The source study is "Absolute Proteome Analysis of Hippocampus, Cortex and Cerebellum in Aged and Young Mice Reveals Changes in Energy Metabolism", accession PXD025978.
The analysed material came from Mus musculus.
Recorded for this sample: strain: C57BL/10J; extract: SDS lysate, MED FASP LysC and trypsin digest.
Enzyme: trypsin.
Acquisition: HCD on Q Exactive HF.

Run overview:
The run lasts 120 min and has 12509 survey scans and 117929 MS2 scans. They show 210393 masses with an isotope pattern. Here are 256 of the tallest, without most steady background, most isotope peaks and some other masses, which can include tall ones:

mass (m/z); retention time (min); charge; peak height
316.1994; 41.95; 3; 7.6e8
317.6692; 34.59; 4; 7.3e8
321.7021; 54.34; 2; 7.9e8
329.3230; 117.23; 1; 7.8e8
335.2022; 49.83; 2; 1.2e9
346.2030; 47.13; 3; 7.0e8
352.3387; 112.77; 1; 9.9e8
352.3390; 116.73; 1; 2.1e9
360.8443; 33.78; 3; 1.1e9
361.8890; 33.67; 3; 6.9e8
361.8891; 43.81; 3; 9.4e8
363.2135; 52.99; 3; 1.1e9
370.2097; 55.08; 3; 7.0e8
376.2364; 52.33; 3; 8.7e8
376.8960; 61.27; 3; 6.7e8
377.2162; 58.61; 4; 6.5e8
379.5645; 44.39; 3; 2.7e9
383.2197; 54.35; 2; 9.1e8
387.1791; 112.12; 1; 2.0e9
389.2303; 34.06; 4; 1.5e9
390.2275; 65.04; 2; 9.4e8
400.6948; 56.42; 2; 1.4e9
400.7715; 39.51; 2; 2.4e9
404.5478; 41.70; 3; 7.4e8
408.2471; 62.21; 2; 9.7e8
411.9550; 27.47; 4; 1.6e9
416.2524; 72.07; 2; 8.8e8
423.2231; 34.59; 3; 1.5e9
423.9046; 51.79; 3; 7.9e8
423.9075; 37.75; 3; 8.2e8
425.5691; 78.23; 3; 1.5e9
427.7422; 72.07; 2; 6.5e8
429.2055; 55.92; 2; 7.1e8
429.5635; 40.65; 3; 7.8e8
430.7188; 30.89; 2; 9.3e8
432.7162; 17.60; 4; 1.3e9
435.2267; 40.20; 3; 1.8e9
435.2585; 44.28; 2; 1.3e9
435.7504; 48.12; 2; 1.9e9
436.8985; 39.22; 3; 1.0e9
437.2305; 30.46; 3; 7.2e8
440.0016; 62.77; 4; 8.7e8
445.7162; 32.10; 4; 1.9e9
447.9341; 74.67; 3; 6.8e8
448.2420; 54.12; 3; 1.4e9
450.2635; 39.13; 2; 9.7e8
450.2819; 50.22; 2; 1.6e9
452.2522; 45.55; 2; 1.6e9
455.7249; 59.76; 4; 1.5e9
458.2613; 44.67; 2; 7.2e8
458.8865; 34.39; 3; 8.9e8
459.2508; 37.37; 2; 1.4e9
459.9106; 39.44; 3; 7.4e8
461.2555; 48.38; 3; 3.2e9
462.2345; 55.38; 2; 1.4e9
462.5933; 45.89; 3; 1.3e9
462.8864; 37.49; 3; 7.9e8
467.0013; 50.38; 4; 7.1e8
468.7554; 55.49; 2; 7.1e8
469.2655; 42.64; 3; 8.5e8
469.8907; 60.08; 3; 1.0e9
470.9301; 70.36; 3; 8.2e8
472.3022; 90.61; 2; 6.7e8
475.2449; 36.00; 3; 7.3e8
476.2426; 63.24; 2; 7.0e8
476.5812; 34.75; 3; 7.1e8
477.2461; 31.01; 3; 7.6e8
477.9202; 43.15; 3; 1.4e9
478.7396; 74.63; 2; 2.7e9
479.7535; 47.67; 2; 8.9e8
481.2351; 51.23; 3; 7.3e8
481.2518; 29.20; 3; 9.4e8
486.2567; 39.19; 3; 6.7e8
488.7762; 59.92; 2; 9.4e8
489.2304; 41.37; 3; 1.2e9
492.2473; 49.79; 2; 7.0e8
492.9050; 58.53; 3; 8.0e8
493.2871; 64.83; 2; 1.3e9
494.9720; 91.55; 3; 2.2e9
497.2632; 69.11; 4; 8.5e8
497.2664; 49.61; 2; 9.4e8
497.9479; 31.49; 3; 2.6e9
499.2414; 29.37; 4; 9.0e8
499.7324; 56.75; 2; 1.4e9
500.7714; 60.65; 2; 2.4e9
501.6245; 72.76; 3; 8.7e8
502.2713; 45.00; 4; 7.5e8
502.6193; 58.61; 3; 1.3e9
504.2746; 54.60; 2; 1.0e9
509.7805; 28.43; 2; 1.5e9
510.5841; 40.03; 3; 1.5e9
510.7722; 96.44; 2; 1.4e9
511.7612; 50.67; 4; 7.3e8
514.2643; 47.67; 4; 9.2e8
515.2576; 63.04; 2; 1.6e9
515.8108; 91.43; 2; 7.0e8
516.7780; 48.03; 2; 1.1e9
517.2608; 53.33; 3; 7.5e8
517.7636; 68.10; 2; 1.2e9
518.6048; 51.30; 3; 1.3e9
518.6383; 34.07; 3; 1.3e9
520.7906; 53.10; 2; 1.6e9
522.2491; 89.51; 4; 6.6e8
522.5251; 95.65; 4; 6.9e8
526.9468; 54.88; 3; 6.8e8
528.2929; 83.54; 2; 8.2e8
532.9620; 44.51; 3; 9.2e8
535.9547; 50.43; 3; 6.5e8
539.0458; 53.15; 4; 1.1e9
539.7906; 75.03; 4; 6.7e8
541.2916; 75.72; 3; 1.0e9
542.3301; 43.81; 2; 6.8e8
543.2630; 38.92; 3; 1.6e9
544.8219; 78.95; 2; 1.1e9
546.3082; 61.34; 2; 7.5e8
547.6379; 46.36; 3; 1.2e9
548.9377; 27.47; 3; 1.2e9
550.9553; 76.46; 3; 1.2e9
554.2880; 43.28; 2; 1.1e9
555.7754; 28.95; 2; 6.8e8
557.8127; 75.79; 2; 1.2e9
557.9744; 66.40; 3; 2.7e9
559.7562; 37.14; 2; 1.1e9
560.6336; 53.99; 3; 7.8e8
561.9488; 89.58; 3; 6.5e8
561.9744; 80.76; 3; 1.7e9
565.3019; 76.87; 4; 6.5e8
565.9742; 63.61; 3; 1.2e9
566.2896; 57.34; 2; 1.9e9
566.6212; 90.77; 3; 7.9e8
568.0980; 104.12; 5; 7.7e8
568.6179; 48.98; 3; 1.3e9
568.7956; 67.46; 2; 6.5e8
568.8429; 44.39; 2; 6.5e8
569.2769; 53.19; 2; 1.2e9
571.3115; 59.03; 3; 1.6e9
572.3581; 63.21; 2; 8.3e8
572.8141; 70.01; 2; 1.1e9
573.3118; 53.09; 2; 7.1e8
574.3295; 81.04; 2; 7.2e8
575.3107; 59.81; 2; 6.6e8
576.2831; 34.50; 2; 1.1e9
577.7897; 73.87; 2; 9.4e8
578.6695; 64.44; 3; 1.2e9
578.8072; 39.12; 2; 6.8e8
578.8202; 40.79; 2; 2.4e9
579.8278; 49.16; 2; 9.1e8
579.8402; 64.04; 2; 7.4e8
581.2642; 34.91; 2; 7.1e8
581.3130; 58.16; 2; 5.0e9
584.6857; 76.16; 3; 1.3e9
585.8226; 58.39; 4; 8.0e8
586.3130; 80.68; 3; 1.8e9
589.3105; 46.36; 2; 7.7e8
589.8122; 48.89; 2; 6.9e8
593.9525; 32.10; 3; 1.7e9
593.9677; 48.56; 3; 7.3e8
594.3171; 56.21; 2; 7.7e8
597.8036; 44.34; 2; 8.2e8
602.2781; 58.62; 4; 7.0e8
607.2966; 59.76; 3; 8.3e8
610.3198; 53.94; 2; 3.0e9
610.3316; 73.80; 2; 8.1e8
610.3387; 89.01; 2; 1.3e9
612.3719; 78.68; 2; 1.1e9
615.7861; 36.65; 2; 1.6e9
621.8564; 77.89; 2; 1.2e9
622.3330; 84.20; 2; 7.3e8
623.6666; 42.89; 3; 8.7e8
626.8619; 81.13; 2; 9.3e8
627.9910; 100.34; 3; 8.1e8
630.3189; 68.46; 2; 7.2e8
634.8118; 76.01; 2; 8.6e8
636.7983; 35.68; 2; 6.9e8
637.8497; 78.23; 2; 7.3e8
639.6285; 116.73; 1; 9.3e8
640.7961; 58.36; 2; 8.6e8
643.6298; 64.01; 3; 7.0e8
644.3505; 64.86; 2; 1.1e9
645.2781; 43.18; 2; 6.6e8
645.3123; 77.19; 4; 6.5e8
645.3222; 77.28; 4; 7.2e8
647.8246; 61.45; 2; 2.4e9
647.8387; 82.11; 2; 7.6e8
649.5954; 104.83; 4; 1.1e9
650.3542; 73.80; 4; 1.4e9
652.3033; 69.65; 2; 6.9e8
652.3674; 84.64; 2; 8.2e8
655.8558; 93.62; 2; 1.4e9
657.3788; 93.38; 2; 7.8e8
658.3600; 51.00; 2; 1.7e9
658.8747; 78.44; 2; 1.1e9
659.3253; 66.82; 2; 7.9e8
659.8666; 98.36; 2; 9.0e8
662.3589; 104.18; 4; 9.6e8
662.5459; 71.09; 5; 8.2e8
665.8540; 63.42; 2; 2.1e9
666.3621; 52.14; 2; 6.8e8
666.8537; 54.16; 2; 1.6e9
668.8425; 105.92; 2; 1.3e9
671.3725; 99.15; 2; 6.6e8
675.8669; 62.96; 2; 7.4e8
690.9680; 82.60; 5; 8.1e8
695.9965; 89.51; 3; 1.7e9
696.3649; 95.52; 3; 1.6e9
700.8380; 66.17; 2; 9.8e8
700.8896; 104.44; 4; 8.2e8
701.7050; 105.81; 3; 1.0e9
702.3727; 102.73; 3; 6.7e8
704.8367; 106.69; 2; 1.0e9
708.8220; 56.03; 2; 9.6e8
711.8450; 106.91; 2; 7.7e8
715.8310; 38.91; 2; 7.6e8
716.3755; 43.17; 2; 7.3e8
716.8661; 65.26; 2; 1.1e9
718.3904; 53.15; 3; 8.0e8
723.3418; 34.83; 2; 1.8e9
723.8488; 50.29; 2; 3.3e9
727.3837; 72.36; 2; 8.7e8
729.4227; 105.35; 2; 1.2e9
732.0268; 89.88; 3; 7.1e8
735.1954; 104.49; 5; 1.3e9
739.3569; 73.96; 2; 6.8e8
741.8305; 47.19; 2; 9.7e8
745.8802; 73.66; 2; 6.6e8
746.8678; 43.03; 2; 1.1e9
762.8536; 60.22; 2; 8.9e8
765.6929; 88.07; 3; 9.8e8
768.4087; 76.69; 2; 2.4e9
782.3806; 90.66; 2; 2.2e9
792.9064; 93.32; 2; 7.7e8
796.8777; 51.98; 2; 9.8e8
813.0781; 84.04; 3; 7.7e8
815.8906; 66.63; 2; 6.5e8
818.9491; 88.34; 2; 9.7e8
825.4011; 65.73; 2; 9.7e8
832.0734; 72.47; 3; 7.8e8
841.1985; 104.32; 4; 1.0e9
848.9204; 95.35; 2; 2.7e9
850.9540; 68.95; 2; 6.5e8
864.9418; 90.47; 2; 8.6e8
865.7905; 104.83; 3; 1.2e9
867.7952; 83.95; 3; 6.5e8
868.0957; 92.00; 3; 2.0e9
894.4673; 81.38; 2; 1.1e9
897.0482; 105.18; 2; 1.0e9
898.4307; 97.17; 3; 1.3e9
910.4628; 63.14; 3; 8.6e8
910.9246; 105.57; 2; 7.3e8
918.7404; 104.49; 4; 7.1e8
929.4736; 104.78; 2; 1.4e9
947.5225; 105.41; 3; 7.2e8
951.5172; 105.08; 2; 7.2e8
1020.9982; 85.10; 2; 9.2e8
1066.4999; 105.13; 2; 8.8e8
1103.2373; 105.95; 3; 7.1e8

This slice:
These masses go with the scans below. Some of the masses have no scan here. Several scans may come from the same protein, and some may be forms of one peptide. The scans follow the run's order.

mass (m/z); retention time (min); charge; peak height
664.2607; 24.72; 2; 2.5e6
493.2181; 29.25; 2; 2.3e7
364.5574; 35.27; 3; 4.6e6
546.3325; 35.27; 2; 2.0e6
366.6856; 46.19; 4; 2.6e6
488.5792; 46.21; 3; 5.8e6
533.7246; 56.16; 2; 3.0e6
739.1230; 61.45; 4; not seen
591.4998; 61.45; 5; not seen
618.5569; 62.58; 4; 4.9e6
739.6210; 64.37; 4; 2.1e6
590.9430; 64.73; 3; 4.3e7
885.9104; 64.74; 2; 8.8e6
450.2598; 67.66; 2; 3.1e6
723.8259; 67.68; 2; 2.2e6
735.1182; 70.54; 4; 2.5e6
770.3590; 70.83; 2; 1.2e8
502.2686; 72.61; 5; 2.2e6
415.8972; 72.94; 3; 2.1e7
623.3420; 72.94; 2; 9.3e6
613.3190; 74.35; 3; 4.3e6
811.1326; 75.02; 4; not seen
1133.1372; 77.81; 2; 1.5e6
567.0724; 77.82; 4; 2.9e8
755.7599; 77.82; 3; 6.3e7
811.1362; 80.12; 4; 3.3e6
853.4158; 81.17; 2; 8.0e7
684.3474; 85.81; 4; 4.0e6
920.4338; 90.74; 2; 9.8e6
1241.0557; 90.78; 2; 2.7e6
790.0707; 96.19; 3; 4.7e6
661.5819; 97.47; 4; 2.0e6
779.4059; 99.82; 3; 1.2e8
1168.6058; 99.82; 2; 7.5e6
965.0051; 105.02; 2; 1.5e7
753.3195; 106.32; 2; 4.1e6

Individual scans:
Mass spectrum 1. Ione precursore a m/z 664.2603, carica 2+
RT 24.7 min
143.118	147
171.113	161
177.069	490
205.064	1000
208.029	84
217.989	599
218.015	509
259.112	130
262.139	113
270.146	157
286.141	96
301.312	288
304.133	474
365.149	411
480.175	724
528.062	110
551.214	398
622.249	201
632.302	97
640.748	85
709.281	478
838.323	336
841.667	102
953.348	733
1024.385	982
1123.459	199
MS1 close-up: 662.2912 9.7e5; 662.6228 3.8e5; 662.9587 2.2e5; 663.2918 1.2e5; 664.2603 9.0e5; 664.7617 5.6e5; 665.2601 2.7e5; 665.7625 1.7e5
Fragment matches: {"y2": 262.139, "y3": 365.149, "y4": 480.175, "y5": 551.214, "y6": 622.249, "y7": 709.281, "y8": 838.323, "y9": 953.348, "y10": 1024.385, "y11": 1123.459, "b2": 205.064, "b3": 304.133, "a2": 177.069, "internal VA-CO": 143.118, "internal VA": 171.113, "internal VAD": 286.141}
Leading candidate: TCVADESAAN(+0.98)CDK
Certainty: 99%
Alternative assignments: none in contention
Source protein: Albumin (Alb, P07724)

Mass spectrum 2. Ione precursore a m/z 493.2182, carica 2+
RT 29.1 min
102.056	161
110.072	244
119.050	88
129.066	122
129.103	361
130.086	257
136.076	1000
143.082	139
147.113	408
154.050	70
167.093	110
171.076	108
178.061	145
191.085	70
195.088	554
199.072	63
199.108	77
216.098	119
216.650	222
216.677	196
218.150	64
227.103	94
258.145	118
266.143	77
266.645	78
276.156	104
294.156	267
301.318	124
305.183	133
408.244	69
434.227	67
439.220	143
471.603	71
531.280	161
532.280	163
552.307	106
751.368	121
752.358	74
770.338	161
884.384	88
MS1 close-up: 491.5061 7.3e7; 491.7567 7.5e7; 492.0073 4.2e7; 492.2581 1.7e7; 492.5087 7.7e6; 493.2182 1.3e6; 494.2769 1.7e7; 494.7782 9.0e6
Fragment matches: {"y1": 147.113, "y2": 276.156, "y3": 439.220, "y4": 552.307, "y6": 770.338, "y7": 884.384, "b2": 216.098, "y1-H2O": 129.103, "y1-NH3": 130.086, "y2-H2O": 258.145, "b2-NH3": 199.072, "imm. E": 102.056, "imm. Y": 136.076}
Leading candidate: TNCDLYEK
Certainty: 99%
Alternative assignments: none in contention
Source protein: Albumin (Alb, P07724)

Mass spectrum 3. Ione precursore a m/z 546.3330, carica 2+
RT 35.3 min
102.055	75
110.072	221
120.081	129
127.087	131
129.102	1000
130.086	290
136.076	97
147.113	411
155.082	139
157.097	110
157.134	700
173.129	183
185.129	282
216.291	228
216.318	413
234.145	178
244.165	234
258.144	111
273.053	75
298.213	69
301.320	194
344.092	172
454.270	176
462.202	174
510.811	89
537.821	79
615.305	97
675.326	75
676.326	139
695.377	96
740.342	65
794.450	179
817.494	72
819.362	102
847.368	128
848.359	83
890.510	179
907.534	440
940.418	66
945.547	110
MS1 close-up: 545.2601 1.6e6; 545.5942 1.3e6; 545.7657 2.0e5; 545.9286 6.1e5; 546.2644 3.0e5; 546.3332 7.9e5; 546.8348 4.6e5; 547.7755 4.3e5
Fragment matches: {"y1": 147.113, "y5": 695.377, "y6": 794.450, "y7": 907.534, "y7^2": 454.270, "y8^2": 510.811, "b2": 185.129, "b3": 298.213, "b7": 817.494, "b8": 945.547, "y1-H2O": 129.102, "y1-NH3": 130.086, "y2-NH3": 258.144, "y7-NH3": 890.510, "a2": 157.134, "p-NH3^2": 537.821, "imm. Y": 136.076}
Leading candidate: AILVRYTQK
Certainty: 99%
Alternative assignments: none in contention
Source protein: Albumin (Alb, P07724)

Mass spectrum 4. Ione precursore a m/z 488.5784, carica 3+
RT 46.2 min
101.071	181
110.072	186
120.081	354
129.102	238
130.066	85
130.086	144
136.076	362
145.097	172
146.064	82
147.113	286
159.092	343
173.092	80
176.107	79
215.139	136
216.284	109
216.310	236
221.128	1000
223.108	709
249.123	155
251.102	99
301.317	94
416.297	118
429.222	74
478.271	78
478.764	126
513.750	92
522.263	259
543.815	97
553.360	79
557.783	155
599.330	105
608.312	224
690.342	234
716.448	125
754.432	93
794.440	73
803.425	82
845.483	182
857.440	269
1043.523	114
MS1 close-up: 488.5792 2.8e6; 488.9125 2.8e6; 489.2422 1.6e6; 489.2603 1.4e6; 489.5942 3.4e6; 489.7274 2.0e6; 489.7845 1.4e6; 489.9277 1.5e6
Fragment matches: {"y1": 147.113, "y3": 416.297, "y4": 553.360, "y6": 754.432, "y7": 857.440, "y7^2": 429.222, "y8": 1043.523, "y8^2": 522.263, "y9^2": 557.783, "y10^2": 608.312, "b2": 249.123, "y1-H2O": 129.102, "y1-NH3": 130.086, "y8-NH3^2": 513.750, "a2": 221.128, "internal TA-CO": 145.097, "internal TA": 173.092, "imm. H": 110.072, "imm. F": 120.081, "imm. W": 159.092}
Leading candidate: TFTAWCNSHLRK
Certainty: 99%
Alternative assignments: none in contention
Source protein: Alpha-actinin-4 (Actn4, P57780) (or a close relative)

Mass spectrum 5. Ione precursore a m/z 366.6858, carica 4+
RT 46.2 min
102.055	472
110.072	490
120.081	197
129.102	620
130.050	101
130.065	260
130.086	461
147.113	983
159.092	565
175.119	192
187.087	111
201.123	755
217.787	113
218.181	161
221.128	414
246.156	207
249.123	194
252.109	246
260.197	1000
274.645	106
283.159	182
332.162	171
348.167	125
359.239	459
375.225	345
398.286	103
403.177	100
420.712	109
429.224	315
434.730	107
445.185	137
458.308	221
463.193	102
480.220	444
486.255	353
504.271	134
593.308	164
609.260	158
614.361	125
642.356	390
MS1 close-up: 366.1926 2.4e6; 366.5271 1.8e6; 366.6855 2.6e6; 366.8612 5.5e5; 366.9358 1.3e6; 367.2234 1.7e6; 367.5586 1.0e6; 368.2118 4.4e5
Same neutral mass as scan 4, at another charge and at about the same time. Shared peaks include that scan's b2, y1 and y7^2.
Fragment matches: {"y1": 147.113, "y7^2": 429.224, "b2": 249.123, "y1-H2O": 129.102, "y1-NH3": 130.086, "y3-H2O": 398.286, "y7-NH3^2": 420.712, "b3-H2O": 332.162, "a2": 221.128, "imm. H": 110.072, "imm. F": 120.081, "imm. W": 159.092}
Leading candidate: TFTAWCNSHLRK
Certainty: 80%
Alternative assignments: AQPGPAPQPDEDLK at M+1, probability 15%
Another sequence also explains some of the peaks.
Source protein: Alpha-actinin-4 (Actn4, P57780) (or a close relative), if the peptide is right

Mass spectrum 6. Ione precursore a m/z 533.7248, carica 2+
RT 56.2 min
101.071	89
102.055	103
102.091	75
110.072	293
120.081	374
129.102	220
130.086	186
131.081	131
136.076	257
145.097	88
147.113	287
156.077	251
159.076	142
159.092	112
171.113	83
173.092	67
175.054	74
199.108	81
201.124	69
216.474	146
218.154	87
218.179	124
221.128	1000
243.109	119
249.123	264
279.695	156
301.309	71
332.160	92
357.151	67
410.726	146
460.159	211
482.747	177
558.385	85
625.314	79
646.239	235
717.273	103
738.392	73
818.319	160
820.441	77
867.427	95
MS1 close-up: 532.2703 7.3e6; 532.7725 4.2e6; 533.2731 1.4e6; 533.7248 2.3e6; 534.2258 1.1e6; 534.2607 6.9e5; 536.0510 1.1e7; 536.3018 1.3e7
Against scan 4, this peptide measures about 397.28 Da lighter. The peaks in common include scan 4's b2. Shifted by that mass: scan 4's y4 to 156.077 (y1 here), y6 to 357.151 (y3 here), y7 to 460.159 (y4 here), y8 to 646.239 (y5 here).
Fragment matches: {"y1": 156.077, "y2": 243.109, "y3": 357.151, "y4": 460.159, "y5": 646.239, "y6": 717.273, "y7": 818.319, "b2": 249.123, "b3-H2O": 332.160, "a2": 221.128, "internal TA-CO": 145.097, "internal TA": 173.092, "imm. H": 110.072, "imm. F": 120.081, "imm. W": 159.092}
Leading candidate: TFTAWCNSH
Certainty: 99%
Alternative assignments: none in contention
Source protein: Alpha-actinin-4 (Actn4, P57780) (or a close relative)

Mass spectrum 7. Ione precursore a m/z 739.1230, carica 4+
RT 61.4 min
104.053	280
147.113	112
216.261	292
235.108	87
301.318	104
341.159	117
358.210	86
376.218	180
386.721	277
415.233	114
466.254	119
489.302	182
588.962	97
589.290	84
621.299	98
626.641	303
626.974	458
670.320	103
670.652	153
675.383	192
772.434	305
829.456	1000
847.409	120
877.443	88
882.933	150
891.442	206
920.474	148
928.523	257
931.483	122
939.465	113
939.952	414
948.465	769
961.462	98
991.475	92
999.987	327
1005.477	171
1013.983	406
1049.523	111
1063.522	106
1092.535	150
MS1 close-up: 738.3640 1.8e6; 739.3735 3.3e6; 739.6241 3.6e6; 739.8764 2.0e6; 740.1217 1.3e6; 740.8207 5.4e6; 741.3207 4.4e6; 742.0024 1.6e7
Fragment matches: {"y1": 147.113, "y3": 376.218, "y4": 489.302, "y5": 675.383, "y6": 772.434, "y6^2": 386.721, "y7": 829.456, "y7^2": 415.233, "y8": 928.523, "b14^2": 847.409, "b15^2": 882.933, "b15^3": 588.962, "b16^2": 939.952, "b16^3": 626.974, "y3-H2O": 358.210, "internal GPW": 341.159, "imm. M": 104.053}
Leading candidate: (-17.03)-QQSNEHLRRQFASQANM(+15.99)VGPWIQTK
Certainty: 90%
Alternative assignments: none in contention
Source protein: Alpha-actinin-4 (Actn4, P57780)

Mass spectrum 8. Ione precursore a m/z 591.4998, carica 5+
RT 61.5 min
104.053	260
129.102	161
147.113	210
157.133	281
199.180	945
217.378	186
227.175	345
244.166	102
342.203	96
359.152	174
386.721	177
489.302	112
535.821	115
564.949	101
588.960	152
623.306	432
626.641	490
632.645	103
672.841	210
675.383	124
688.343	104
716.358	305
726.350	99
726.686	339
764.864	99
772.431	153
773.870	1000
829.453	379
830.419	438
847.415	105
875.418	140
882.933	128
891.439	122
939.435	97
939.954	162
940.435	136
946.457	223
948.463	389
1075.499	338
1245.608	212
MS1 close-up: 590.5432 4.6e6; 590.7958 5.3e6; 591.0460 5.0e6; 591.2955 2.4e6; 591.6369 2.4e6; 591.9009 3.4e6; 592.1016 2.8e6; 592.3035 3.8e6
Same neutral mass as scan 7, at another charge and at about the same time. The peaks in common include that scan's b15^3, b16^2, y1, y4, y5, y6, y6^2 and y7.
Fragment matches: {"y1": 147.113, "y4": 489.302, "y5": 675.383, "y6": 772.431, "y6^2": 386.721, "y7": 829.453, "b14^2": 847.415, "b15^2": 882.933, "b15^3": 588.960, "b16^2": 939.954, "y1-H2O": 129.102, "imm. M": 104.053}
Leading candidate: (-17.03)-QQSNEHLRRQFASQANM(+15.99)VGPWIQTK
Certainty: 90%
Alternative assignments: none in contention
Source protein: Alpha-actinin-4 (Actn4, P57780)

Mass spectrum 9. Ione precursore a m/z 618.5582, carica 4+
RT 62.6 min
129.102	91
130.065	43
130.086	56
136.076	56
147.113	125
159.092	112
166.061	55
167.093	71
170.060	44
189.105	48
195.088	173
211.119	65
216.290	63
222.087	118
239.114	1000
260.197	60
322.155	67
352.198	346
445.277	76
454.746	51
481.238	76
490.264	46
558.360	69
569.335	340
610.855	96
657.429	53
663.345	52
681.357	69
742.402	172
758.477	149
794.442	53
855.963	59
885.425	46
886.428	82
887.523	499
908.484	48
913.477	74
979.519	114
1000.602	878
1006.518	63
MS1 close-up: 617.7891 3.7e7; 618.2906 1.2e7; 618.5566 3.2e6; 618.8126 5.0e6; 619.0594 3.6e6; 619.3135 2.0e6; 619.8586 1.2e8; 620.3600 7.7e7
Fragment matches: {"y1": 147.113, "y13^2": 742.402, "y15^2": 855.963, "y16^2": 913.477, "y17^2": 1006.518, "y1-H2O": 129.102, "y1-NH3": 130.086, "a2": 189.105, "imm. W": 159.092}
Leading candidate: ICDQWDNLGSLTHSRREALEK
Certainty: 90%
Alternative assignments: none in contention
Source protein: Alpha-actinin-4 (Actn4, P57780)

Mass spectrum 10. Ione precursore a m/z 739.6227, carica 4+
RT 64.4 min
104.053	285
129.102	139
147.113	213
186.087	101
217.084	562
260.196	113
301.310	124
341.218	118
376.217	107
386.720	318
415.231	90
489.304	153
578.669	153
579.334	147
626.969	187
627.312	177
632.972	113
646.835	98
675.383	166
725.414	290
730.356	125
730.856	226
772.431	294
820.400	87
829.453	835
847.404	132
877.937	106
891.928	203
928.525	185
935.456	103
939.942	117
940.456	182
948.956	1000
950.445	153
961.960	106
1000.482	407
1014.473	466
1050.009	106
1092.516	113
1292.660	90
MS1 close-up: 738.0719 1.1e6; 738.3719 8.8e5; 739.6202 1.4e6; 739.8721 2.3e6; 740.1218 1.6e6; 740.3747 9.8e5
Relative to scan 7, this peptide measures about 2.00 Da heavier. Shared peaks include scan 7's y3, y4, y5, y6, y6^2, y7, y7^2 and y8.
Fragment matches: {"y1": 147.113, "y3": 376.217, "y4": 489.304, "y5": 675.383, "y6": 772.431, "y6^2": 386.720, "y7": 829.453, "y7^2": 415.231, "y8": 928.525, "b15^2": 891.928, "b16^2": 948.956, "b16^3": 632.972, "b17^2": 1014.473, "b19^2": 1092.516, "y1-H2O": 129.102, "b14-H2O^2": 847.404, "b16-H2O^2": 939.942, "internal AN": 186.087, "imm. M": 104.053}
Leading candidate: QQSN(+0.98)EHLRRQFASQANMVGPWIQTK
Certainty: 50%
Alternative assignments: Q(+0.98)QSNEHLRRQFASQANMVGPWIQTK, probability 10%; QQSNEHLRRQFASQ(+0.98)ANMVGPWIQTK, probability 5%; QQ(+0.98)SNEHLRRQFASQANMVGPWIQTK, probability 5%
Localization is not certain.
Source protein: Alpha-actinin-4 (Actn4, P57780), if the peptide is right

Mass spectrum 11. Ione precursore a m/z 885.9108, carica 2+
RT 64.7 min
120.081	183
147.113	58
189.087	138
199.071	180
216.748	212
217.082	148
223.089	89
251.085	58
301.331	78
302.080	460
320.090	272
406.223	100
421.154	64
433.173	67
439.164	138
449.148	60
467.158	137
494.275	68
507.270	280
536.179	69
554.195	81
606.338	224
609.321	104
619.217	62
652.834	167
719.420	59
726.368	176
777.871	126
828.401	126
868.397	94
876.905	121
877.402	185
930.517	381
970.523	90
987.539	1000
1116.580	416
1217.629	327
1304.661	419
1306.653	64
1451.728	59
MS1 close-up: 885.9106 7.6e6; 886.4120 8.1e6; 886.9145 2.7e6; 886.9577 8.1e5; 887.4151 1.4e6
Fragment matches: {"y1": 147.113, "y3": 406.223, "y4": 507.270, "y5": 606.338, "y6": 719.420, "y8": 930.517, "y9": 987.539, "y9^2": 494.275, "y10": 1116.580, "y11": 1217.629, "y11^2": 609.321, "y12": 1304.661, "y12^2": 652.834, "y13": 1451.728, "y13^2": 726.368, "y14^2": 777.871, "y15^2": 828.401, "b2": 217.082, "b3": 320.090, "b4": 467.158, "b5": 554.195, "b2-H2O": 199.071, "b3-H2O": 302.080, "b4-H2O": 449.148, "b5-H2O": 536.179, "a2": 189.087, "a4": 439.164, "p-H2O^2": 876.905, "p-NH3^2": 877.402, "internal CF-CO": 223.089, "internal CF": 251.085, "imm. F": 120.081}
Leading candidate: DTCFSTEGPNLVTRCK
Certainty: 99%
Alternative assignments: none in contention
Source protein: Albumin (Alb, P07724)

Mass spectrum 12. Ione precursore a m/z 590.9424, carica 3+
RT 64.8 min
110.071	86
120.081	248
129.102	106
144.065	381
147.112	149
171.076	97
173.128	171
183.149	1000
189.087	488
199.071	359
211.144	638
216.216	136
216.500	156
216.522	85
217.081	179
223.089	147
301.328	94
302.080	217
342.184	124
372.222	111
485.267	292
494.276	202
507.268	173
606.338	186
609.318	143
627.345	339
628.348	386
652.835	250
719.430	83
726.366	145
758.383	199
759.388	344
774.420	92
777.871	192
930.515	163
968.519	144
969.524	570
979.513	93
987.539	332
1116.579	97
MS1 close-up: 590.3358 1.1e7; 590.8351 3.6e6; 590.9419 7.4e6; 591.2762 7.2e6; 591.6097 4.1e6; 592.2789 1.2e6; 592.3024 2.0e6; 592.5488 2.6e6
The same neutral mass as scan 11, in a different charge state and at about the same time. Shared peaks include scan 11's y8, y9, y9^2, y10, y11^2, y12^2, y13^2 and y14^2.
Fragment matches: {"y1": 147.112, "y4": 507.268, "y5": 606.338, "y6": 719.430, "y8": 930.515, "y9": 987.539, "y9^2": 494.276, "y10": 1116.579, "y11^2": 609.318, "y12^2": 652.835, "y13^2": 726.366, "y14^2": 777.871, "b2": 217.081, "y1-H2O": 129.102, "y9-H2O": 969.524, "y9-H2O^2": 485.267, "b2-H2O": 199.071, "b3-H2O": 302.080, "a2": 189.087, "imm. F": 120.081}
Leading candidate: DTCFSTEGPNLVTRCK
Certainty: 99%
Alternative assignments: none in contention
Source protein: Albumin (Alb, P07724)

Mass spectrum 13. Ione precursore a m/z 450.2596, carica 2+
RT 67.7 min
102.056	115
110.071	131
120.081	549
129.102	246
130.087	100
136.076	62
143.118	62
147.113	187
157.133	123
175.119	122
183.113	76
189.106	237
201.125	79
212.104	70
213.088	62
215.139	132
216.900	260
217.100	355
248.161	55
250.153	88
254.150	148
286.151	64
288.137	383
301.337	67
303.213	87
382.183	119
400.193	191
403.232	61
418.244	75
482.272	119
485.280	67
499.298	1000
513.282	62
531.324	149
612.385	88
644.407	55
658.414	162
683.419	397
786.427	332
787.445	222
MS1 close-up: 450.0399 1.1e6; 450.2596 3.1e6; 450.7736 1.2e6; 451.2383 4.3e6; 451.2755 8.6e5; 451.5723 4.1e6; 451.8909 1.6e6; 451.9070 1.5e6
Fragment matches: {"y1": 175.119, "y4": 499.298, "y4^2": 250.153, "y5": 612.385, "y6": 683.419, "y7": 786.427, "b2": 217.100, "b3": 288.137, "y4-NH3": 482.272, "a2": 189.106, "internal PN": 212.104}
Leading candidate: LCAIPNLR
Certainty: 99%
Alternative assignments: none in contention
Source protein: Albumin (Alb, P07724)

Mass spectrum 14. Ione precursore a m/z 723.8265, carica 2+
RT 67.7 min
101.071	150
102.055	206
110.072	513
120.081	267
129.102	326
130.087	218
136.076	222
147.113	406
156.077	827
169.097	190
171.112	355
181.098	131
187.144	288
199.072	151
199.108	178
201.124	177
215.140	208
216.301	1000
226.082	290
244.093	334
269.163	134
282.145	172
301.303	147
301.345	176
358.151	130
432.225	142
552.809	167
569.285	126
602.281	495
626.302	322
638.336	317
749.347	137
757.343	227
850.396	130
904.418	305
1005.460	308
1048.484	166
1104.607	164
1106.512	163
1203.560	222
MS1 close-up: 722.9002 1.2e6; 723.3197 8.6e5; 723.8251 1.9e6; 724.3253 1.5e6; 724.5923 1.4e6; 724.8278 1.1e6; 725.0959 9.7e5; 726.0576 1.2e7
Fragment matches: {"y1": 156.077, "y2": 269.163, "y3": 432.225, "y4": 569.285, "y5": 626.302, "y6": 757.343, "y7": 904.418, "y8": 1005.460, "y9": 1106.512, "y10": 1203.560, "y10^2": 602.281, "b2": 244.093, "b2-H2O": 226.082, "a1": 102.055, "internal PT-CO": 171.112, "internal PT-H2O": 181.098, "internal PT": 199.108, "internal GHY": 358.151, "imm. H": 110.072, "imm. F": 120.081, "imm. Y": 136.076}
Leading candidate: ENPTTFMGHYLH
Certainty: 99%
Alternative assignments: none in contention
Source protein: Albumin (Alb, P07724)

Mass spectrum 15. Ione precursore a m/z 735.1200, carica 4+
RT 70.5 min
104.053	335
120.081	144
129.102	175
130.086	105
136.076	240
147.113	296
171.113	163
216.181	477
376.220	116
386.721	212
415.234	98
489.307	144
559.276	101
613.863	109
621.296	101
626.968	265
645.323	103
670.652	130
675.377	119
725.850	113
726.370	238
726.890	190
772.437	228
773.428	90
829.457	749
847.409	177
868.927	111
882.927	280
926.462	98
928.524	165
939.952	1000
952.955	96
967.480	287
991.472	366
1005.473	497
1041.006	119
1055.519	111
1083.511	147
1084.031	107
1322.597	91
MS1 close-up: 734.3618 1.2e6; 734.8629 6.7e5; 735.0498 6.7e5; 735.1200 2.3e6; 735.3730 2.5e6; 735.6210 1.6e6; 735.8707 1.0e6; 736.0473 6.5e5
Against scan 8, this peptide measures about 16.01 Da lighter. Shared peaks include scan 8's b15^2, b16^2, y1, y4, y5, y6, y6^2 and y7.
Fragment matches: {"y1": 147.113, "y3": 376.220, "y4": 489.307, "y5": 675.377, "y6": 772.437, "y6^2": 386.721, "y7": 829.457, "y7^2": 415.234, "y8": 928.524, "b14^2": 847.409, "b15^2": 882.927, "b16^2": 939.952, "b16^3": 626.968, "b17^2": 1005.473, "b17^3": 670.652, "b19^2": 1083.511, "y1-H2O": 129.102, "y1-NH3": 130.086, "imm. M": 104.053, "imm. F": 120.081}
Leading candidate: (-17.03)-QQSNEHLRRQFASQANMVGPWIQTK
Certainty: 90%
Alternative assignments: none in contention
Source protein: Alpha-actinin-4 (Actn4, P57780)

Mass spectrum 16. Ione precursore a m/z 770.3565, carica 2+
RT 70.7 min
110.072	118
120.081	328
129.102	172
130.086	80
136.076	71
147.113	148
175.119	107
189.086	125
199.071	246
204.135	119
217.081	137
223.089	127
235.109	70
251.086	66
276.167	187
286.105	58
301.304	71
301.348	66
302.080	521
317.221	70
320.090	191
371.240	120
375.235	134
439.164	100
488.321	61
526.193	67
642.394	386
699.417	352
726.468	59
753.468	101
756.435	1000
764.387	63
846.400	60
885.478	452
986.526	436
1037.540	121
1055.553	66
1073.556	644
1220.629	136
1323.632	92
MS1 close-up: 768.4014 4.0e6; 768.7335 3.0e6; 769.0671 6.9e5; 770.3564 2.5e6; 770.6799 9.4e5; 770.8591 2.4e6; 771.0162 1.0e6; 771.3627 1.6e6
Against scan 12, this peptide measures about 231.11 Da lighter. The peaks in common include scan 12's b2. Shifted by that mass: that scan's y4 to 276.167 (y2 here), y5 to 375.235 (y3 here), y6 to 488.321 (y4 here), y8 to 699.417 (y6 here), y9 to 756.435 (y7 here).
Fragment matches: {"y1": 175.119, "y2": 276.167, "y3": 375.235, "y4": 488.321, "y6": 699.417, "y7": 756.435, "y8": 885.478, "y9": 986.526, "y10": 1073.556, "y11": 1220.629, "y12": 1323.632, "b2": 217.081, "b3": 320.090, "y10-H2O": 1055.553, "b2-H2O": 199.071, "b3-H2O": 302.080, "a2": 189.086, "internal CF-CO": 223.089, "internal FS": 235.109, "internal CF": 251.086, "internal TCFS": 439.164, "imm. F": 120.081}
Leading candidate: DTCFSTEGPNLVTR
Certainty: 99%
Alternative assignments: none in contention
Source protein: Albumin (Alb, P07724)

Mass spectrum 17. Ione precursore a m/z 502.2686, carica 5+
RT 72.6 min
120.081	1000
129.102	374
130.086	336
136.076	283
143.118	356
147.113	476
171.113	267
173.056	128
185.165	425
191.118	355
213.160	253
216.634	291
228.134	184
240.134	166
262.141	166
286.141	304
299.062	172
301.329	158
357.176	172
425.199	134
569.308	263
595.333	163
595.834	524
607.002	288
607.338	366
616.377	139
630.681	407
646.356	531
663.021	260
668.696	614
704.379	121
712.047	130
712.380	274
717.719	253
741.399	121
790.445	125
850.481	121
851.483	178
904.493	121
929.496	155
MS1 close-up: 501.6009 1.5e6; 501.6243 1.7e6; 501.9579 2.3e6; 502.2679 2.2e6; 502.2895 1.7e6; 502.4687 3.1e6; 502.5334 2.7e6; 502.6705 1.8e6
Fragment matches: {"y1": 147.113, "y2": 262.141, "y3": 425.199, "y13^3": 569.308, "y14^3": 607.002, "y15^3": 630.681, "y16^3": 668.696, "y17^3": 717.719, "y18^3": 741.399, "b2": 173.056, "b3": 286.141, "b4": 357.176, "y1-H2O": 129.102, "y1-NH3": 130.086, "internal GL-CO": 143.118, "internal GL": 171.113, "imm. F": 120.081, "imm. Y": 136.076, "y14^3 M+1": 607.338}
Leading candidate: DGLAFNALIHRHRPELIEYDK
Certainty: 99%
Alternative assignments: none in contention
Source protein: Alpha-actinin-4 (Actn4, P57780)

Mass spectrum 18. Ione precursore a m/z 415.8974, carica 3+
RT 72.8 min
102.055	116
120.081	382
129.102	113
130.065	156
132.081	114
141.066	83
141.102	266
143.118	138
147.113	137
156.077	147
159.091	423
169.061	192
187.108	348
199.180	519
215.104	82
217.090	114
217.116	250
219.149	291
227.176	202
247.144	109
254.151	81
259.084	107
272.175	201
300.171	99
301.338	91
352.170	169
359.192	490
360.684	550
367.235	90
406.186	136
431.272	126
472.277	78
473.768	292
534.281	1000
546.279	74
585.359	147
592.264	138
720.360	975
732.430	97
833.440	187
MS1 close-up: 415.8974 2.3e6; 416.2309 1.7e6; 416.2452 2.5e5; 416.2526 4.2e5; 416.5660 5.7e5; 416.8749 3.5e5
Fragment matches: {"y1": 147.113, "y3": 431.272, "y4": 534.281, "y5": 720.360, "y5^2": 360.684, "y6": 833.440, "y7^2": 473.768, "y1-H2O": 129.102, "y5-NH3^2": 352.170, "b2-H2O": 169.061, "a1": 102.055, "internal LL-CO": 199.180, "internal LL": 227.176, "internal LW-CO": 272.175, "internal LW": 300.171, "imm. W": 159.091}
Leading candidate: EGLLLWCQRK
Certainty: 99%
Alternative assignments: none in contention
Source protein: Alpha-actinin-4 (Actn4, P57780) (or a close relative)
Probable second peptide in the scan: VFLLPDK/2 at m/z 416.25, with b2 247.144, y3 359.192, y4 472.277, y5 585.359, y6 732.430

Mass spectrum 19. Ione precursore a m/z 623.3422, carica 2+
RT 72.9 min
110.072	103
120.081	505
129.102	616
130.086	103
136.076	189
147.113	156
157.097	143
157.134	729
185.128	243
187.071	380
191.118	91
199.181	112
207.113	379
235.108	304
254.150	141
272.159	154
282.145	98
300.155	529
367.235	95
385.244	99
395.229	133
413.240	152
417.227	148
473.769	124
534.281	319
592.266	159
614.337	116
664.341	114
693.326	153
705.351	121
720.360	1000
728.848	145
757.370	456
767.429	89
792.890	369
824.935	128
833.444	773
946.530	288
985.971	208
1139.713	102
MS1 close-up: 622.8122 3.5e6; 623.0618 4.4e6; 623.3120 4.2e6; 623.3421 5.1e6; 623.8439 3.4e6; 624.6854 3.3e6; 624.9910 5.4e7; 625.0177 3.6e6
Same neutral mass as scan 18, at another charge and at about the same time. The peaks in common include that scan's y1, y4, y5, y6 and y7^2.
Fragment matches: {"y1": 147.113, "y4": 534.281, "y5": 720.360, "y6": 833.444, "y6^2": 417.227, "y7": 946.530, "y7^2": 473.769, "b2": 187.071, "b3": 300.155, "b4": 413.240, "y1-H2O": 129.102, "y1-NH3": 130.086, "b3-H2O": 282.145, "b4-H2O": 395.229, "a3": 272.159, "a4": 385.244, "p-H2O^2": 614.337}
Leading candidate: EGLLLWCQRK
Certainty: 99%
Alternative assignments: none in contention
Source protein: Alpha-actinin-4 (Actn4, P57780) (or a close relative)

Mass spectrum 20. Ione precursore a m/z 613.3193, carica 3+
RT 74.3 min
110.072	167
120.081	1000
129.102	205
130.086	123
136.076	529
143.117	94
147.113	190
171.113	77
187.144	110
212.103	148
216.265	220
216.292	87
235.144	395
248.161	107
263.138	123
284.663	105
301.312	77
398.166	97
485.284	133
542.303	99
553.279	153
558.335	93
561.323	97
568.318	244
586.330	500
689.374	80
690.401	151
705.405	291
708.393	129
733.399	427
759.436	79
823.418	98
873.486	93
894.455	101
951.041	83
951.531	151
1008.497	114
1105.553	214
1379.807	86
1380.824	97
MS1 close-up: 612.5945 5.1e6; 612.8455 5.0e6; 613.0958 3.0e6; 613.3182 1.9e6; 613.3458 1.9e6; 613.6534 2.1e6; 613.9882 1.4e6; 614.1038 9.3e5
Fragment matches: {"y1": 147.113, "y2": 248.161, "y5": 561.323, "y6": 708.393, "y7": 823.418, "y8": 894.455, "y9": 1008.497, "y10": 1105.553, "y10^2": 553.279, "b4": 485.284, "b5": 586.330, "b6": 733.399, "y1-H2O": 129.102, "y1-NH3": 130.086, "b5-H2O": 568.318, "b5-H2O^2": 284.663, "a5": 558.335, "a6": 705.405, "internal PN": 212.103, "internal PNAD": 398.166, "imm. F": 120.081}
Leading candidate: RLSQTFPNADFAEITK
Certainty: 99%
Alternative assignments: none in contention
Source protein: Albumin (Alb, P07724)

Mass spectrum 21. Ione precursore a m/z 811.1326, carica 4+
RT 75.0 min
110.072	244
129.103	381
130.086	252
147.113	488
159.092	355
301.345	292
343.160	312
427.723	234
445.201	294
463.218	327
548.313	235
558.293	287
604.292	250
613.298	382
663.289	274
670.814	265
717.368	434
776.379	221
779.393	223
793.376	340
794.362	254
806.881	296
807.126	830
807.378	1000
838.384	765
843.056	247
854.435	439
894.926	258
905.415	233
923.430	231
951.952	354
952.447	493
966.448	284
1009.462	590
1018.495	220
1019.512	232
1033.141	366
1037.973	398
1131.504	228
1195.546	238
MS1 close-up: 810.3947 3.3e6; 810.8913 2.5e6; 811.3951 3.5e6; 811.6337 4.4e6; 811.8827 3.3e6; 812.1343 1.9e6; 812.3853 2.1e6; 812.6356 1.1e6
Fragment matches: {"y1": 147.113, "y5": 604.292, "y6": 717.368, "y7": 854.435, "y7^2": 427.723, "y10^2": 613.298, "b15^2": 838.384, "b16^2": 894.926, "b17^2": 951.952, "y1-H2O": 129.103, "y1-NH3": 130.086, "p-NH3^4": 806.881, "internal DIN": 343.160, "imm. H": 110.072, "imm. W": 159.092, "p-NH3^4 M+1": 807.126, "p-NH3^4 M+2": 807.378, "b17^2 M+1": 952.447}
Leading candidate: NRPAFMPSEGRMVSDINNGWQHLEQAEK
Certainty: 90%
Alternative assignments: none in contention
Source protein: Alpha-actinin-4 (Actn4, P57780)

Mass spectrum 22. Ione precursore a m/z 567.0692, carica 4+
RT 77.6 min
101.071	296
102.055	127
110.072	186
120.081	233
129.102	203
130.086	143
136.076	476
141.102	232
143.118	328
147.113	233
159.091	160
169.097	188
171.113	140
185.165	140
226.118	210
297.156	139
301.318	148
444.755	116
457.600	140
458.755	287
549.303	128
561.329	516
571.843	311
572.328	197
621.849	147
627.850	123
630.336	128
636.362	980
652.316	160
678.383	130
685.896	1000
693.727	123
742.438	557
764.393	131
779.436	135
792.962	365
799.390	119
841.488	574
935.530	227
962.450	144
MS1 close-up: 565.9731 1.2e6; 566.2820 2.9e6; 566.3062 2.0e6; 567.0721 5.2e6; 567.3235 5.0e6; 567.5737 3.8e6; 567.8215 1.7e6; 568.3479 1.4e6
Fragment matches: {"y1": 147.113, "y11^2": 571.843, "y12^2": 636.362, "y13^2": 685.896, "y13^3": 457.600, "y14^2": 742.438, "y15^2": 792.962, "y16^2": 841.488, "y16^3": 561.329, "y18^2": 935.530, "b2": 169.097, "b3": 297.156, "y1-H2O": 129.102, "y1-NH3": 130.086, "y12-NH3^2": 627.850, "b8-H2O": 764.393, "a2": 141.102, "internal LG-CO": 143.118, "internal LG": 171.113, "internal PQ": 226.118, "imm. Q": 101.071, "imm. E": 102.055}
Leading candidate: APQVSTPTLVEAARNLGRVGTK
Certainty: 90%
Alternative assignments: none in contention
Source protein: Albumin (Alb, P07724)

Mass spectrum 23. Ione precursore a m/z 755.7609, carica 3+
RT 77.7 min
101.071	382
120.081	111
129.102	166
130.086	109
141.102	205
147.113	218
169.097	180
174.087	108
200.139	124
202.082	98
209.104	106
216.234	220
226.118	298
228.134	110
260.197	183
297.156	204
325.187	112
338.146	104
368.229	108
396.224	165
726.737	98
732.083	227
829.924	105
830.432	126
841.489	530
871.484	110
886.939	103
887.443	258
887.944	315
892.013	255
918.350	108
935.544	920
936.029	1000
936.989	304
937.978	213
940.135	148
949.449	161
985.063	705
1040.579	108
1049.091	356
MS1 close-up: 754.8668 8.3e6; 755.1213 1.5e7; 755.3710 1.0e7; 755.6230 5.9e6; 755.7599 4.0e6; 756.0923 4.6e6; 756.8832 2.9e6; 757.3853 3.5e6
Same neutral mass as scan 22, at another charge and at about the same time. Recurring here: scan 22's b2, b3, y1 and y16^2.
Fragment matches: {"y1": 147.113, "y16^2": 841.489, "y17^2": 892.013, "y19^2": 985.063, "y20^2": 1049.091, "y21^3": 732.083, "b2": 169.097, "b3": 297.156, "b4": 396.224, "y1-H2O": 129.102, "y1-NH3": 130.086, "y20-NH3^2": 1040.579, "a2": 141.102, "a4": 368.229, "internal QV-CO": 200.139, "internal PQ": 226.118, "internal QV": 228.134, "internal PQV": 325.187, "imm. Q": 101.071}
Leading candidate: APQVSTPTLVEAARNLGRVGTK
Certainty: 90%
Alternative assignments: none in contention
Source protein: Albumin (Alb, P07724)

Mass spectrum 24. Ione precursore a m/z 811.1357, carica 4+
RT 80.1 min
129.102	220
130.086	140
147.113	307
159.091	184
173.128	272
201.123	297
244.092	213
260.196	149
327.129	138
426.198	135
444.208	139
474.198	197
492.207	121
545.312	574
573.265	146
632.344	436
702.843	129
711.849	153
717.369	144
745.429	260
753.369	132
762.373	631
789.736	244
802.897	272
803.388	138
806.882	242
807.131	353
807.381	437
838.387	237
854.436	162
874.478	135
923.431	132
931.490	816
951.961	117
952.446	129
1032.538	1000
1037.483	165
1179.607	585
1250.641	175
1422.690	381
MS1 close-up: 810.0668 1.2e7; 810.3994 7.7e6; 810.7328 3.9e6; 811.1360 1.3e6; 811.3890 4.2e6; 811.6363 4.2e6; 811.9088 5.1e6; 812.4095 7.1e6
The same precursor as scan 21, but 5 min later. Recurring here: scan 21's b15^2, y1 and y7.
Fragment matches: {"y1": 147.113, "y7": 854.436, "b15^2": 838.387, "b19^2": 1037.483, "y1-H2O": 129.102, "y1-NH3": 130.086, "p-NH3^4": 806.882, "imm. W": 159.091, "p-NH3^4 M+1": 807.131, "p-NH3^4 M+2": 807.381}
Leading candidate: NRPAFMPSEGRMVSDINNGWQHLEQAEK
Certainty: 60%
Alternative assignments: none in contention
Source protein: Alpha-actinin-4 (Actn4, P57780), if the peptide is right

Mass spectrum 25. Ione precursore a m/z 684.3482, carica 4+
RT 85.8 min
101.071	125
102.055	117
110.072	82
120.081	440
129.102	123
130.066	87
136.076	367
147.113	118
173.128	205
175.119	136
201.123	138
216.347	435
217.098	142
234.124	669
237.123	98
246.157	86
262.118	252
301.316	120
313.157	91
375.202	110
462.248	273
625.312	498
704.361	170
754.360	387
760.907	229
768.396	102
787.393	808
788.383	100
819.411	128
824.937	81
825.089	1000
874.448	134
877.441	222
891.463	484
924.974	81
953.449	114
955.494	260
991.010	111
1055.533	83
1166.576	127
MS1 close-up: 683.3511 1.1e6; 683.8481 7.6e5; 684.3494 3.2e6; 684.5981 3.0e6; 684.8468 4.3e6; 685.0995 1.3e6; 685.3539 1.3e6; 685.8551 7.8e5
Fragment matches: {"y1": 175.119, "y2": 246.157, "y4": 462.248, "y5": 625.312, "y5^2": 313.157, "y6": 754.360, "y8": 953.449, "y20^3": 787.393, "y21^3": 825.089, "b2": 262.118, "b3": 375.202, "b15^2": 891.463, "b16^2": 955.494, "b17^2": 991.010, "b18^2": 1055.533, "b14-H2O^2": 824.937, "a2": 234.124, "internal CI": 217.098, "imm. Q": 101.071, "imm. E": 102.055, "imm. F": 120.081, "imm. Y": 136.076}
Leading candidate: NFITAEELRRELPPDQAEYCIAR
Certainty: 90%
Alternative assignments: none in contention
Source protein: Alpha-actinin-4 (Actn4, P57780)

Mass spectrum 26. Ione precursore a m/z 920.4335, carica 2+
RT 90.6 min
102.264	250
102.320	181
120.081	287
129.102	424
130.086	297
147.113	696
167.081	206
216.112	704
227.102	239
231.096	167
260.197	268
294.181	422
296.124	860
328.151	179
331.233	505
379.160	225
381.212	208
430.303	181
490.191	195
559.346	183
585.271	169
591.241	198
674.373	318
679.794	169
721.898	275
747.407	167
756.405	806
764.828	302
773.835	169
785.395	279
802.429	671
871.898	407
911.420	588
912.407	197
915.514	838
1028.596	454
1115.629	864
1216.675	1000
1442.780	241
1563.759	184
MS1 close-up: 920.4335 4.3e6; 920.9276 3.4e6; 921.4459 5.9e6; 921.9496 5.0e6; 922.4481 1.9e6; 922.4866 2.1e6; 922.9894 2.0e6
Fragment matches: {"y1": 147.113, "y2": 294.181, "y3": 381.212, "y5": 585.271, "y15^2": 871.898, "b12^2": 679.794, "b14^2": 773.835, "y1-H2O": 129.102, "y1-NH3": 130.086, "b14-H2O^2": 764.828, "p-H2O^2": 911.420, "imm. F": 120.081}
Leading candidate: PPFERPEAEAMCTSFK
Certainty: 80%
Alternative assignments: none in contention
Source protein: Albumin (Alb, P07724), if the peptide is right

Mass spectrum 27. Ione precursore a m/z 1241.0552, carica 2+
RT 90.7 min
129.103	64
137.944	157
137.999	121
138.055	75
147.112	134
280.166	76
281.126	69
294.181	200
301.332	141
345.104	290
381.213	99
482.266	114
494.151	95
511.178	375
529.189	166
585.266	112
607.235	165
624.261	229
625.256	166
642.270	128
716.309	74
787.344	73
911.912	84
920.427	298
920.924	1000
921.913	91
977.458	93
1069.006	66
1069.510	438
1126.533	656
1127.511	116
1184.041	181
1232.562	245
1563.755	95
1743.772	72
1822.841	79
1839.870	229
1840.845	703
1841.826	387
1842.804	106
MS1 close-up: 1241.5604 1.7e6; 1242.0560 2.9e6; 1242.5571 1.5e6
Fragment matches: {"y1": 147.112, "y2": 294.181, "y3": 381.213, "y5": 585.266, "y6": 716.309, "y7": 787.344, "y16^2": 920.427, "y19^2": 1069.006, "b3": 345.104, "b5": 529.189, "b6": 642.270, "y1-H2O": 129.103, "y16-NH3^2": 911.912, "b5-H2O": 511.178, "b6-H2O": 624.261}
Leading candidate: DDNPSLPPFERPEAEAMCTSFK
Certainty: 90%
Alternative assignments: none in contention
Source protein: Albumin (Alb, P07724)

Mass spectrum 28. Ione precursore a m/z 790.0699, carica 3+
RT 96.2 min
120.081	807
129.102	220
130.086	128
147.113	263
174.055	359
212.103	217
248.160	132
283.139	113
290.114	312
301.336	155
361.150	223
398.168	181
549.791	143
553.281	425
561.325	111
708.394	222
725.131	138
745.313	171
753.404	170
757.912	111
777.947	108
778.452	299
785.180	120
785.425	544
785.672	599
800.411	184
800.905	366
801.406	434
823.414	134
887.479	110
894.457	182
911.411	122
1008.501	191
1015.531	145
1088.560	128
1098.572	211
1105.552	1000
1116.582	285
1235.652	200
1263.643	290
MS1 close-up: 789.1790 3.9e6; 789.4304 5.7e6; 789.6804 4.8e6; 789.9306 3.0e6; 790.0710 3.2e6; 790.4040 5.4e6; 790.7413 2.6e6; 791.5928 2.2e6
Relative to scan 20, the neutral mass is about 530.25 Da heavier. Shared peaks include scan 20's y2, y5, y6, y7, y8, y9, y10 and y10^2. Moved by the same mass: scan 20's b4 to 1015.531 (b9 here), b5 to 1116.582 (b10 here), b6 to 1263.643 (b11 here).
Fragment matches: {"y1": 147.113, "y2": 248.160, "y5": 561.325, "y6": 708.394, "y7": 823.414, "y8": 894.457, "y9": 1008.501, "y10": 1105.552, "y10^2": 553.281, "b2": 290.114, "b3": 361.150, "b8": 887.479, "b9": 1015.531, "b10": 1116.582, "b11": 1263.643, "y1-H2O": 129.102, "y1-NH3": 130.086, "b10-H2O": 1098.572, "b10-H2O^2": 549.791, "a11": 1235.652, "internal PN": 212.103, "internal PNA": 283.139, "internal PNAD": 398.168, "imm. F": 120.081}
Leading candidate: AW(+31.99)AVARLSQTFPNADFAEITK
Certainty: 90%
Alternative assignments: none in contention
Source protein: Albumin (Alb, P07724)

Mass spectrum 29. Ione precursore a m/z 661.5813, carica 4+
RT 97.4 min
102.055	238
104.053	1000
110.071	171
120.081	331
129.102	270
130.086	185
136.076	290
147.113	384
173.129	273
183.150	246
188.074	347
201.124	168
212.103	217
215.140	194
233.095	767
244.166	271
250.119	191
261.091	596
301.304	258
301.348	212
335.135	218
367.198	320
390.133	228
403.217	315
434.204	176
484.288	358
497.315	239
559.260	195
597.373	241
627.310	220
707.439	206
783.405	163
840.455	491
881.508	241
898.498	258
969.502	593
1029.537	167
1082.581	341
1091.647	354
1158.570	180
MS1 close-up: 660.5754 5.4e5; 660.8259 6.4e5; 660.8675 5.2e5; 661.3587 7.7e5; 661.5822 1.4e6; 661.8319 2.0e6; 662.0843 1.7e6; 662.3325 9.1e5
Fragment matches: {"y1": 147.113, "y4": 484.288, "y5": 597.373, "y7": 840.455, "y8": 969.502, "y9": 1082.581, "b2": 261.091, "b3": 390.133, "b9": 1029.537, "b10": 1158.570, "y1-H2O": 129.102, "y1-NH3": 130.086, "a2": 233.095, "internal IS-CO": 173.129, "internal IS": 201.124, "internal TL": 215.140, "imm. E": 102.055, "imm. M": 104.053, "imm. H": 110.071}
Leading candidate: MEEIGRISIEMNGTLEDQLSHLK
Certainty: 90%
Alternative assignments: none in contention
Source protein: Alpha-actinin-4 (Actn4, P57780)

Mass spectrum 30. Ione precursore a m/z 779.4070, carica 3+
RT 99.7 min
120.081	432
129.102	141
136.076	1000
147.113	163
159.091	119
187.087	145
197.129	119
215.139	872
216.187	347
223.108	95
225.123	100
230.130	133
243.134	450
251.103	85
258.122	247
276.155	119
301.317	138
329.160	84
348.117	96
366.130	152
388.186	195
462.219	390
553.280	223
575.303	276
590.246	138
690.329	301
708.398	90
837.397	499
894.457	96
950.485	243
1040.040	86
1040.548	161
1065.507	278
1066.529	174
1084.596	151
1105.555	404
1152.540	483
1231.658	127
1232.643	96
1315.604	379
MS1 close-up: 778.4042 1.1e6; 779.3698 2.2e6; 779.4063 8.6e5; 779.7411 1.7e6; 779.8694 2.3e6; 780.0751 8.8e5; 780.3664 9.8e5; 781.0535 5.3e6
Compared with scan 28, the neutral mass is about 31.99 Da lighter. The peaks in common include that scan's y1, y6, y8, y10 and y10^2. Shifted by that mass: that scan's b2 to 258.122, b3 to 329.160, b10 to 1084.596, b11 to 1231.658.
Fragment matches: {"y1": 147.113, "y6": 708.398, "y8": 894.457, "y10": 1105.555, "y10^2": 553.280, "y19^2": 1040.040, "b2": 258.122, "b3": 329.160, "b10": 1084.596, "b11": 1231.658, "y1-H2O": 129.102, "a2": 230.130, "imm. F": 120.081, "imm. W": 159.091, "y19^2 M+1": 1040.548}
Leading candidate: AWAVARLSQTFPNADFAEITK
Certainty: 90%
Alternative assignments: none in contention
Source protein: Albumin (Alb, P07724)
Probable second peptide in the scan: ELYSDLFDIGEEK/2 at m/z 779.37, with b2 243.134, y2 276.155, y4 462.219, y5 575.303, y6 690.329, y7 837.397, y8 950.485, y9 1065.507, y10 1152.540, y11 1315.604

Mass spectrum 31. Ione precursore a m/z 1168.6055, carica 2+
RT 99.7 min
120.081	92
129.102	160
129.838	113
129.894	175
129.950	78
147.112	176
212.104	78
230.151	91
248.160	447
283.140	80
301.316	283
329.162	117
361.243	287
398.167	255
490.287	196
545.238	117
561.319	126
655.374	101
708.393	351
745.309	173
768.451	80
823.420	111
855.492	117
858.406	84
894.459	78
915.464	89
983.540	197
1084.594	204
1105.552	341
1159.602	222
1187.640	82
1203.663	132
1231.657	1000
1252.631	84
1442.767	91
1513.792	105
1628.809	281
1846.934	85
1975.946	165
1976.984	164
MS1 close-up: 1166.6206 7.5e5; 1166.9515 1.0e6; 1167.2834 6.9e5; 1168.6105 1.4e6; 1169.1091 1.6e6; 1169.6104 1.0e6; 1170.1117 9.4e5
Same neutral mass as scan 30, at another charge and at about the same time. Recurring here: scan 30's b3, b10, b11, y1, y6, y8 and y10.
Fragment matches: {"y1": 147.112, "y2": 248.160, "y3": 361.243, "y4": 490.287, "y5": 561.319, "y6": 708.393, "y7": 823.420, "y8": 894.459, "y10": 1105.552, "y11": 1252.631, "b3": 329.162, "b6": 655.374, "b7": 768.451, "b8": 855.492, "b9": 983.540, "b10": 1084.594, "b11": 1231.657, "b13": 1442.767, "b14": 1513.792, "b15": 1628.809, "b17": 1846.934, "b18": 1975.946, "y1-H2O": 129.102, "y2-H2O": 230.151, "b17-NH3^2": 915.464, "a11": 1203.663, "p-H2O^2": 1159.602, "internal PN": 212.104, "internal PNA": 283.140, "internal PNAD": 398.167, "internal PNADF": 545.238, "imm. F": 120.081}
Leading candidate: AWAVARLSQTFPNADFAEITK
Certainty: 99%
Alternative assignments: none in contention
Source protein: Albumin (Alb, P07724)

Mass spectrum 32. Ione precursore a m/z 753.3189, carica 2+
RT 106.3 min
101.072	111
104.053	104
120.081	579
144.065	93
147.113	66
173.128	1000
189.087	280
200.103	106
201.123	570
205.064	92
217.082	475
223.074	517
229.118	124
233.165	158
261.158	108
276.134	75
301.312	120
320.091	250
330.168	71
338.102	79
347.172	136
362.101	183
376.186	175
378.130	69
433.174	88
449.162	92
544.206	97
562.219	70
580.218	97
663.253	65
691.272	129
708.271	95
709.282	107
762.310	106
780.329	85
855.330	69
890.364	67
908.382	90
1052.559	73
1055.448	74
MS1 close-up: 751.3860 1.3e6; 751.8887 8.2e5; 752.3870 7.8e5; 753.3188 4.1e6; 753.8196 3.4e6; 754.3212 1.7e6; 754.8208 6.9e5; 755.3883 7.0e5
Fragment matches: {"y2": 223.074, "y3": 338.102, "b2": 201.123, "b5": 562.219, "b6": 709.282, "b7": 780.329, "b8": 908.382, "b9": 1055.448, "y2-H2O": 205.064, "y3-H2O": 320.091, "y4-H2O": 433.174, "b5-H2O": 544.206, "b6-H2O": 691.272, "b7-H2O": 762.310, "b8-H2O": 890.364, "a2": 173.128, "internal DT-CO": 189.087, "internal AQ": 200.103, "internal DT": 217.082, "internal LD": 229.118, "internal FL-CO": 233.165, "internal FL": 261.158, "internal QF": 276.134, "internal LDT": 330.168, "internal FAQ": 347.172, "internal MDD": 362.101, "internal FLD": 376.186, "internal DDF": 378.130, "imm. Q": 101.072, "imm. M": 104.053, "imm. F": 120.081}
Leading candidate: TVMDDFAQFLDTC
Certainty: 99%
Alternative assignments: none in contention
Source protein: Albumin (Alb, P07724)

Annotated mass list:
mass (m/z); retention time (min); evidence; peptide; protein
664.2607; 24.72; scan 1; TCVADESAAN(+0.98)CDK; Alb
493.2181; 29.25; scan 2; TNCDLYEK; Alb
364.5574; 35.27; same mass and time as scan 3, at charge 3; AILVRYTQK; Alb
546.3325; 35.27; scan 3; AILVRYTQK; Alb
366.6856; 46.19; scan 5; TFTAWCNSHLRK (uncertain); Actn4 (or a close relative), if the peptide is right
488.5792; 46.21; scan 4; TFTAWCNSHLRK; Actn4 (or a close relative)
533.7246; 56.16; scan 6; TFTAWCNSH; Actn4 (or a close relative)
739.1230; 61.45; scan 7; (-17.03)-QQSNEHLRRQFASQANM(+15.99)VGPWIQTK; Actn4
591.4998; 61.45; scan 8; (-17.03)-QQSNEHLRRQFASQANM(+15.99)VGPWIQTK; Actn4
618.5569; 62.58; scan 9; ICDQWDNLGSLTHSRREALEK; Actn4
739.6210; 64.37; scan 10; QQSN(+0.98)EHLRRQFASQANMVGPWIQTK (uncertain); Actn4, if the peptide is right
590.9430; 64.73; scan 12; DTCFSTEGPNLVTRCK; Alb
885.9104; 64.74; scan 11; DTCFSTEGPNLVTRCK; Alb
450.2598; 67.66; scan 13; LCAIPNLR; Alb
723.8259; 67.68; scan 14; ENPTTFMGHYLH; Alb
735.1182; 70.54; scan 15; (-17.03)-QQSNEHLRRQFASQANMVGPWIQTK; Actn4
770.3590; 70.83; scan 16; DTCFSTEGPNLVTR; Alb
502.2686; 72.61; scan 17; DGLAFNALIHRHRPELIEYDK; Actn4
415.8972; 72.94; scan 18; EGLLLWCQRK; Actn4 (or a close relative)
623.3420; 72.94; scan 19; EGLLLWCQRK; Actn4 (or a close relative)
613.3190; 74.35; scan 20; RLSQTFPNADFAEITK; Alb
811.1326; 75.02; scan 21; NRPAFMPSEGRMVSDINNGWQHLEQAEK; Actn4
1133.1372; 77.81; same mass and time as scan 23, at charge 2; APQVSTPTLVEAARNLGRVGTK; Alb
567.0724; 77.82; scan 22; APQVSTPTLVEAARNLGRVGTK; Alb
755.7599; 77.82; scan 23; APQVSTPTLVEAARNLGRVGTK; Alb
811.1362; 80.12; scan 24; NRPAFMPSEGRMVSDINNGWQHLEQAEK (uncertain); Actn4, if the peptide is right
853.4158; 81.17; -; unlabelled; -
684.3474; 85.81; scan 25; NFITAEELRRELPPDQAEYCIAR; Actn4
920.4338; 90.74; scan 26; PPFERPEAEAMCTSFK (uncertain); Alb, if the peptide is right
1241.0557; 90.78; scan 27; DDNPSLPPFERPEAEAMCTSFK; Alb
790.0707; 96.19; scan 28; AW(+31.99)AVARLSQTFPNADFAEITK; Alb
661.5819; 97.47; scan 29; MEEIGRISIEMNGTLEDQLSHLK; Actn4
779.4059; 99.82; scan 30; AWAVARLSQTFPNADFAEITK; Alb
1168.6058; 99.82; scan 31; AWAVARLSQTFPNADFAEITK; Alb
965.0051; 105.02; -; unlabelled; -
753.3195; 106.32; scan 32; TVMDDFAQFLDTC; Alb

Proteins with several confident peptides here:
- Scans 1, 2, 3, 11, 12, 13, 14, 16, 20, 22, 23, 27, 28, 30, 31 and 32: 12 peptides of Albumin (Alb, P07724). These scans cover residues 76-88, 98-105, 131-164, 237-257, 414-421, 430-460, 570-582 and 589-604 of its 608 residues. Scan 26 may belong here too.
- Scans 4, 6, 7, 8, 9, 15, 17, 18, 19, 21, 25 and 29: 9 peptides of Alpha-actinin-4 (Actn4, P57780). These scans cover residues 56-67, 168-177, 195-215, 369-396, 499-519, 645-692 and 861-883 of its 912 residues. 3 of the peptides could also come from a close relative. Scans 5, 10 and 24 may belong here too.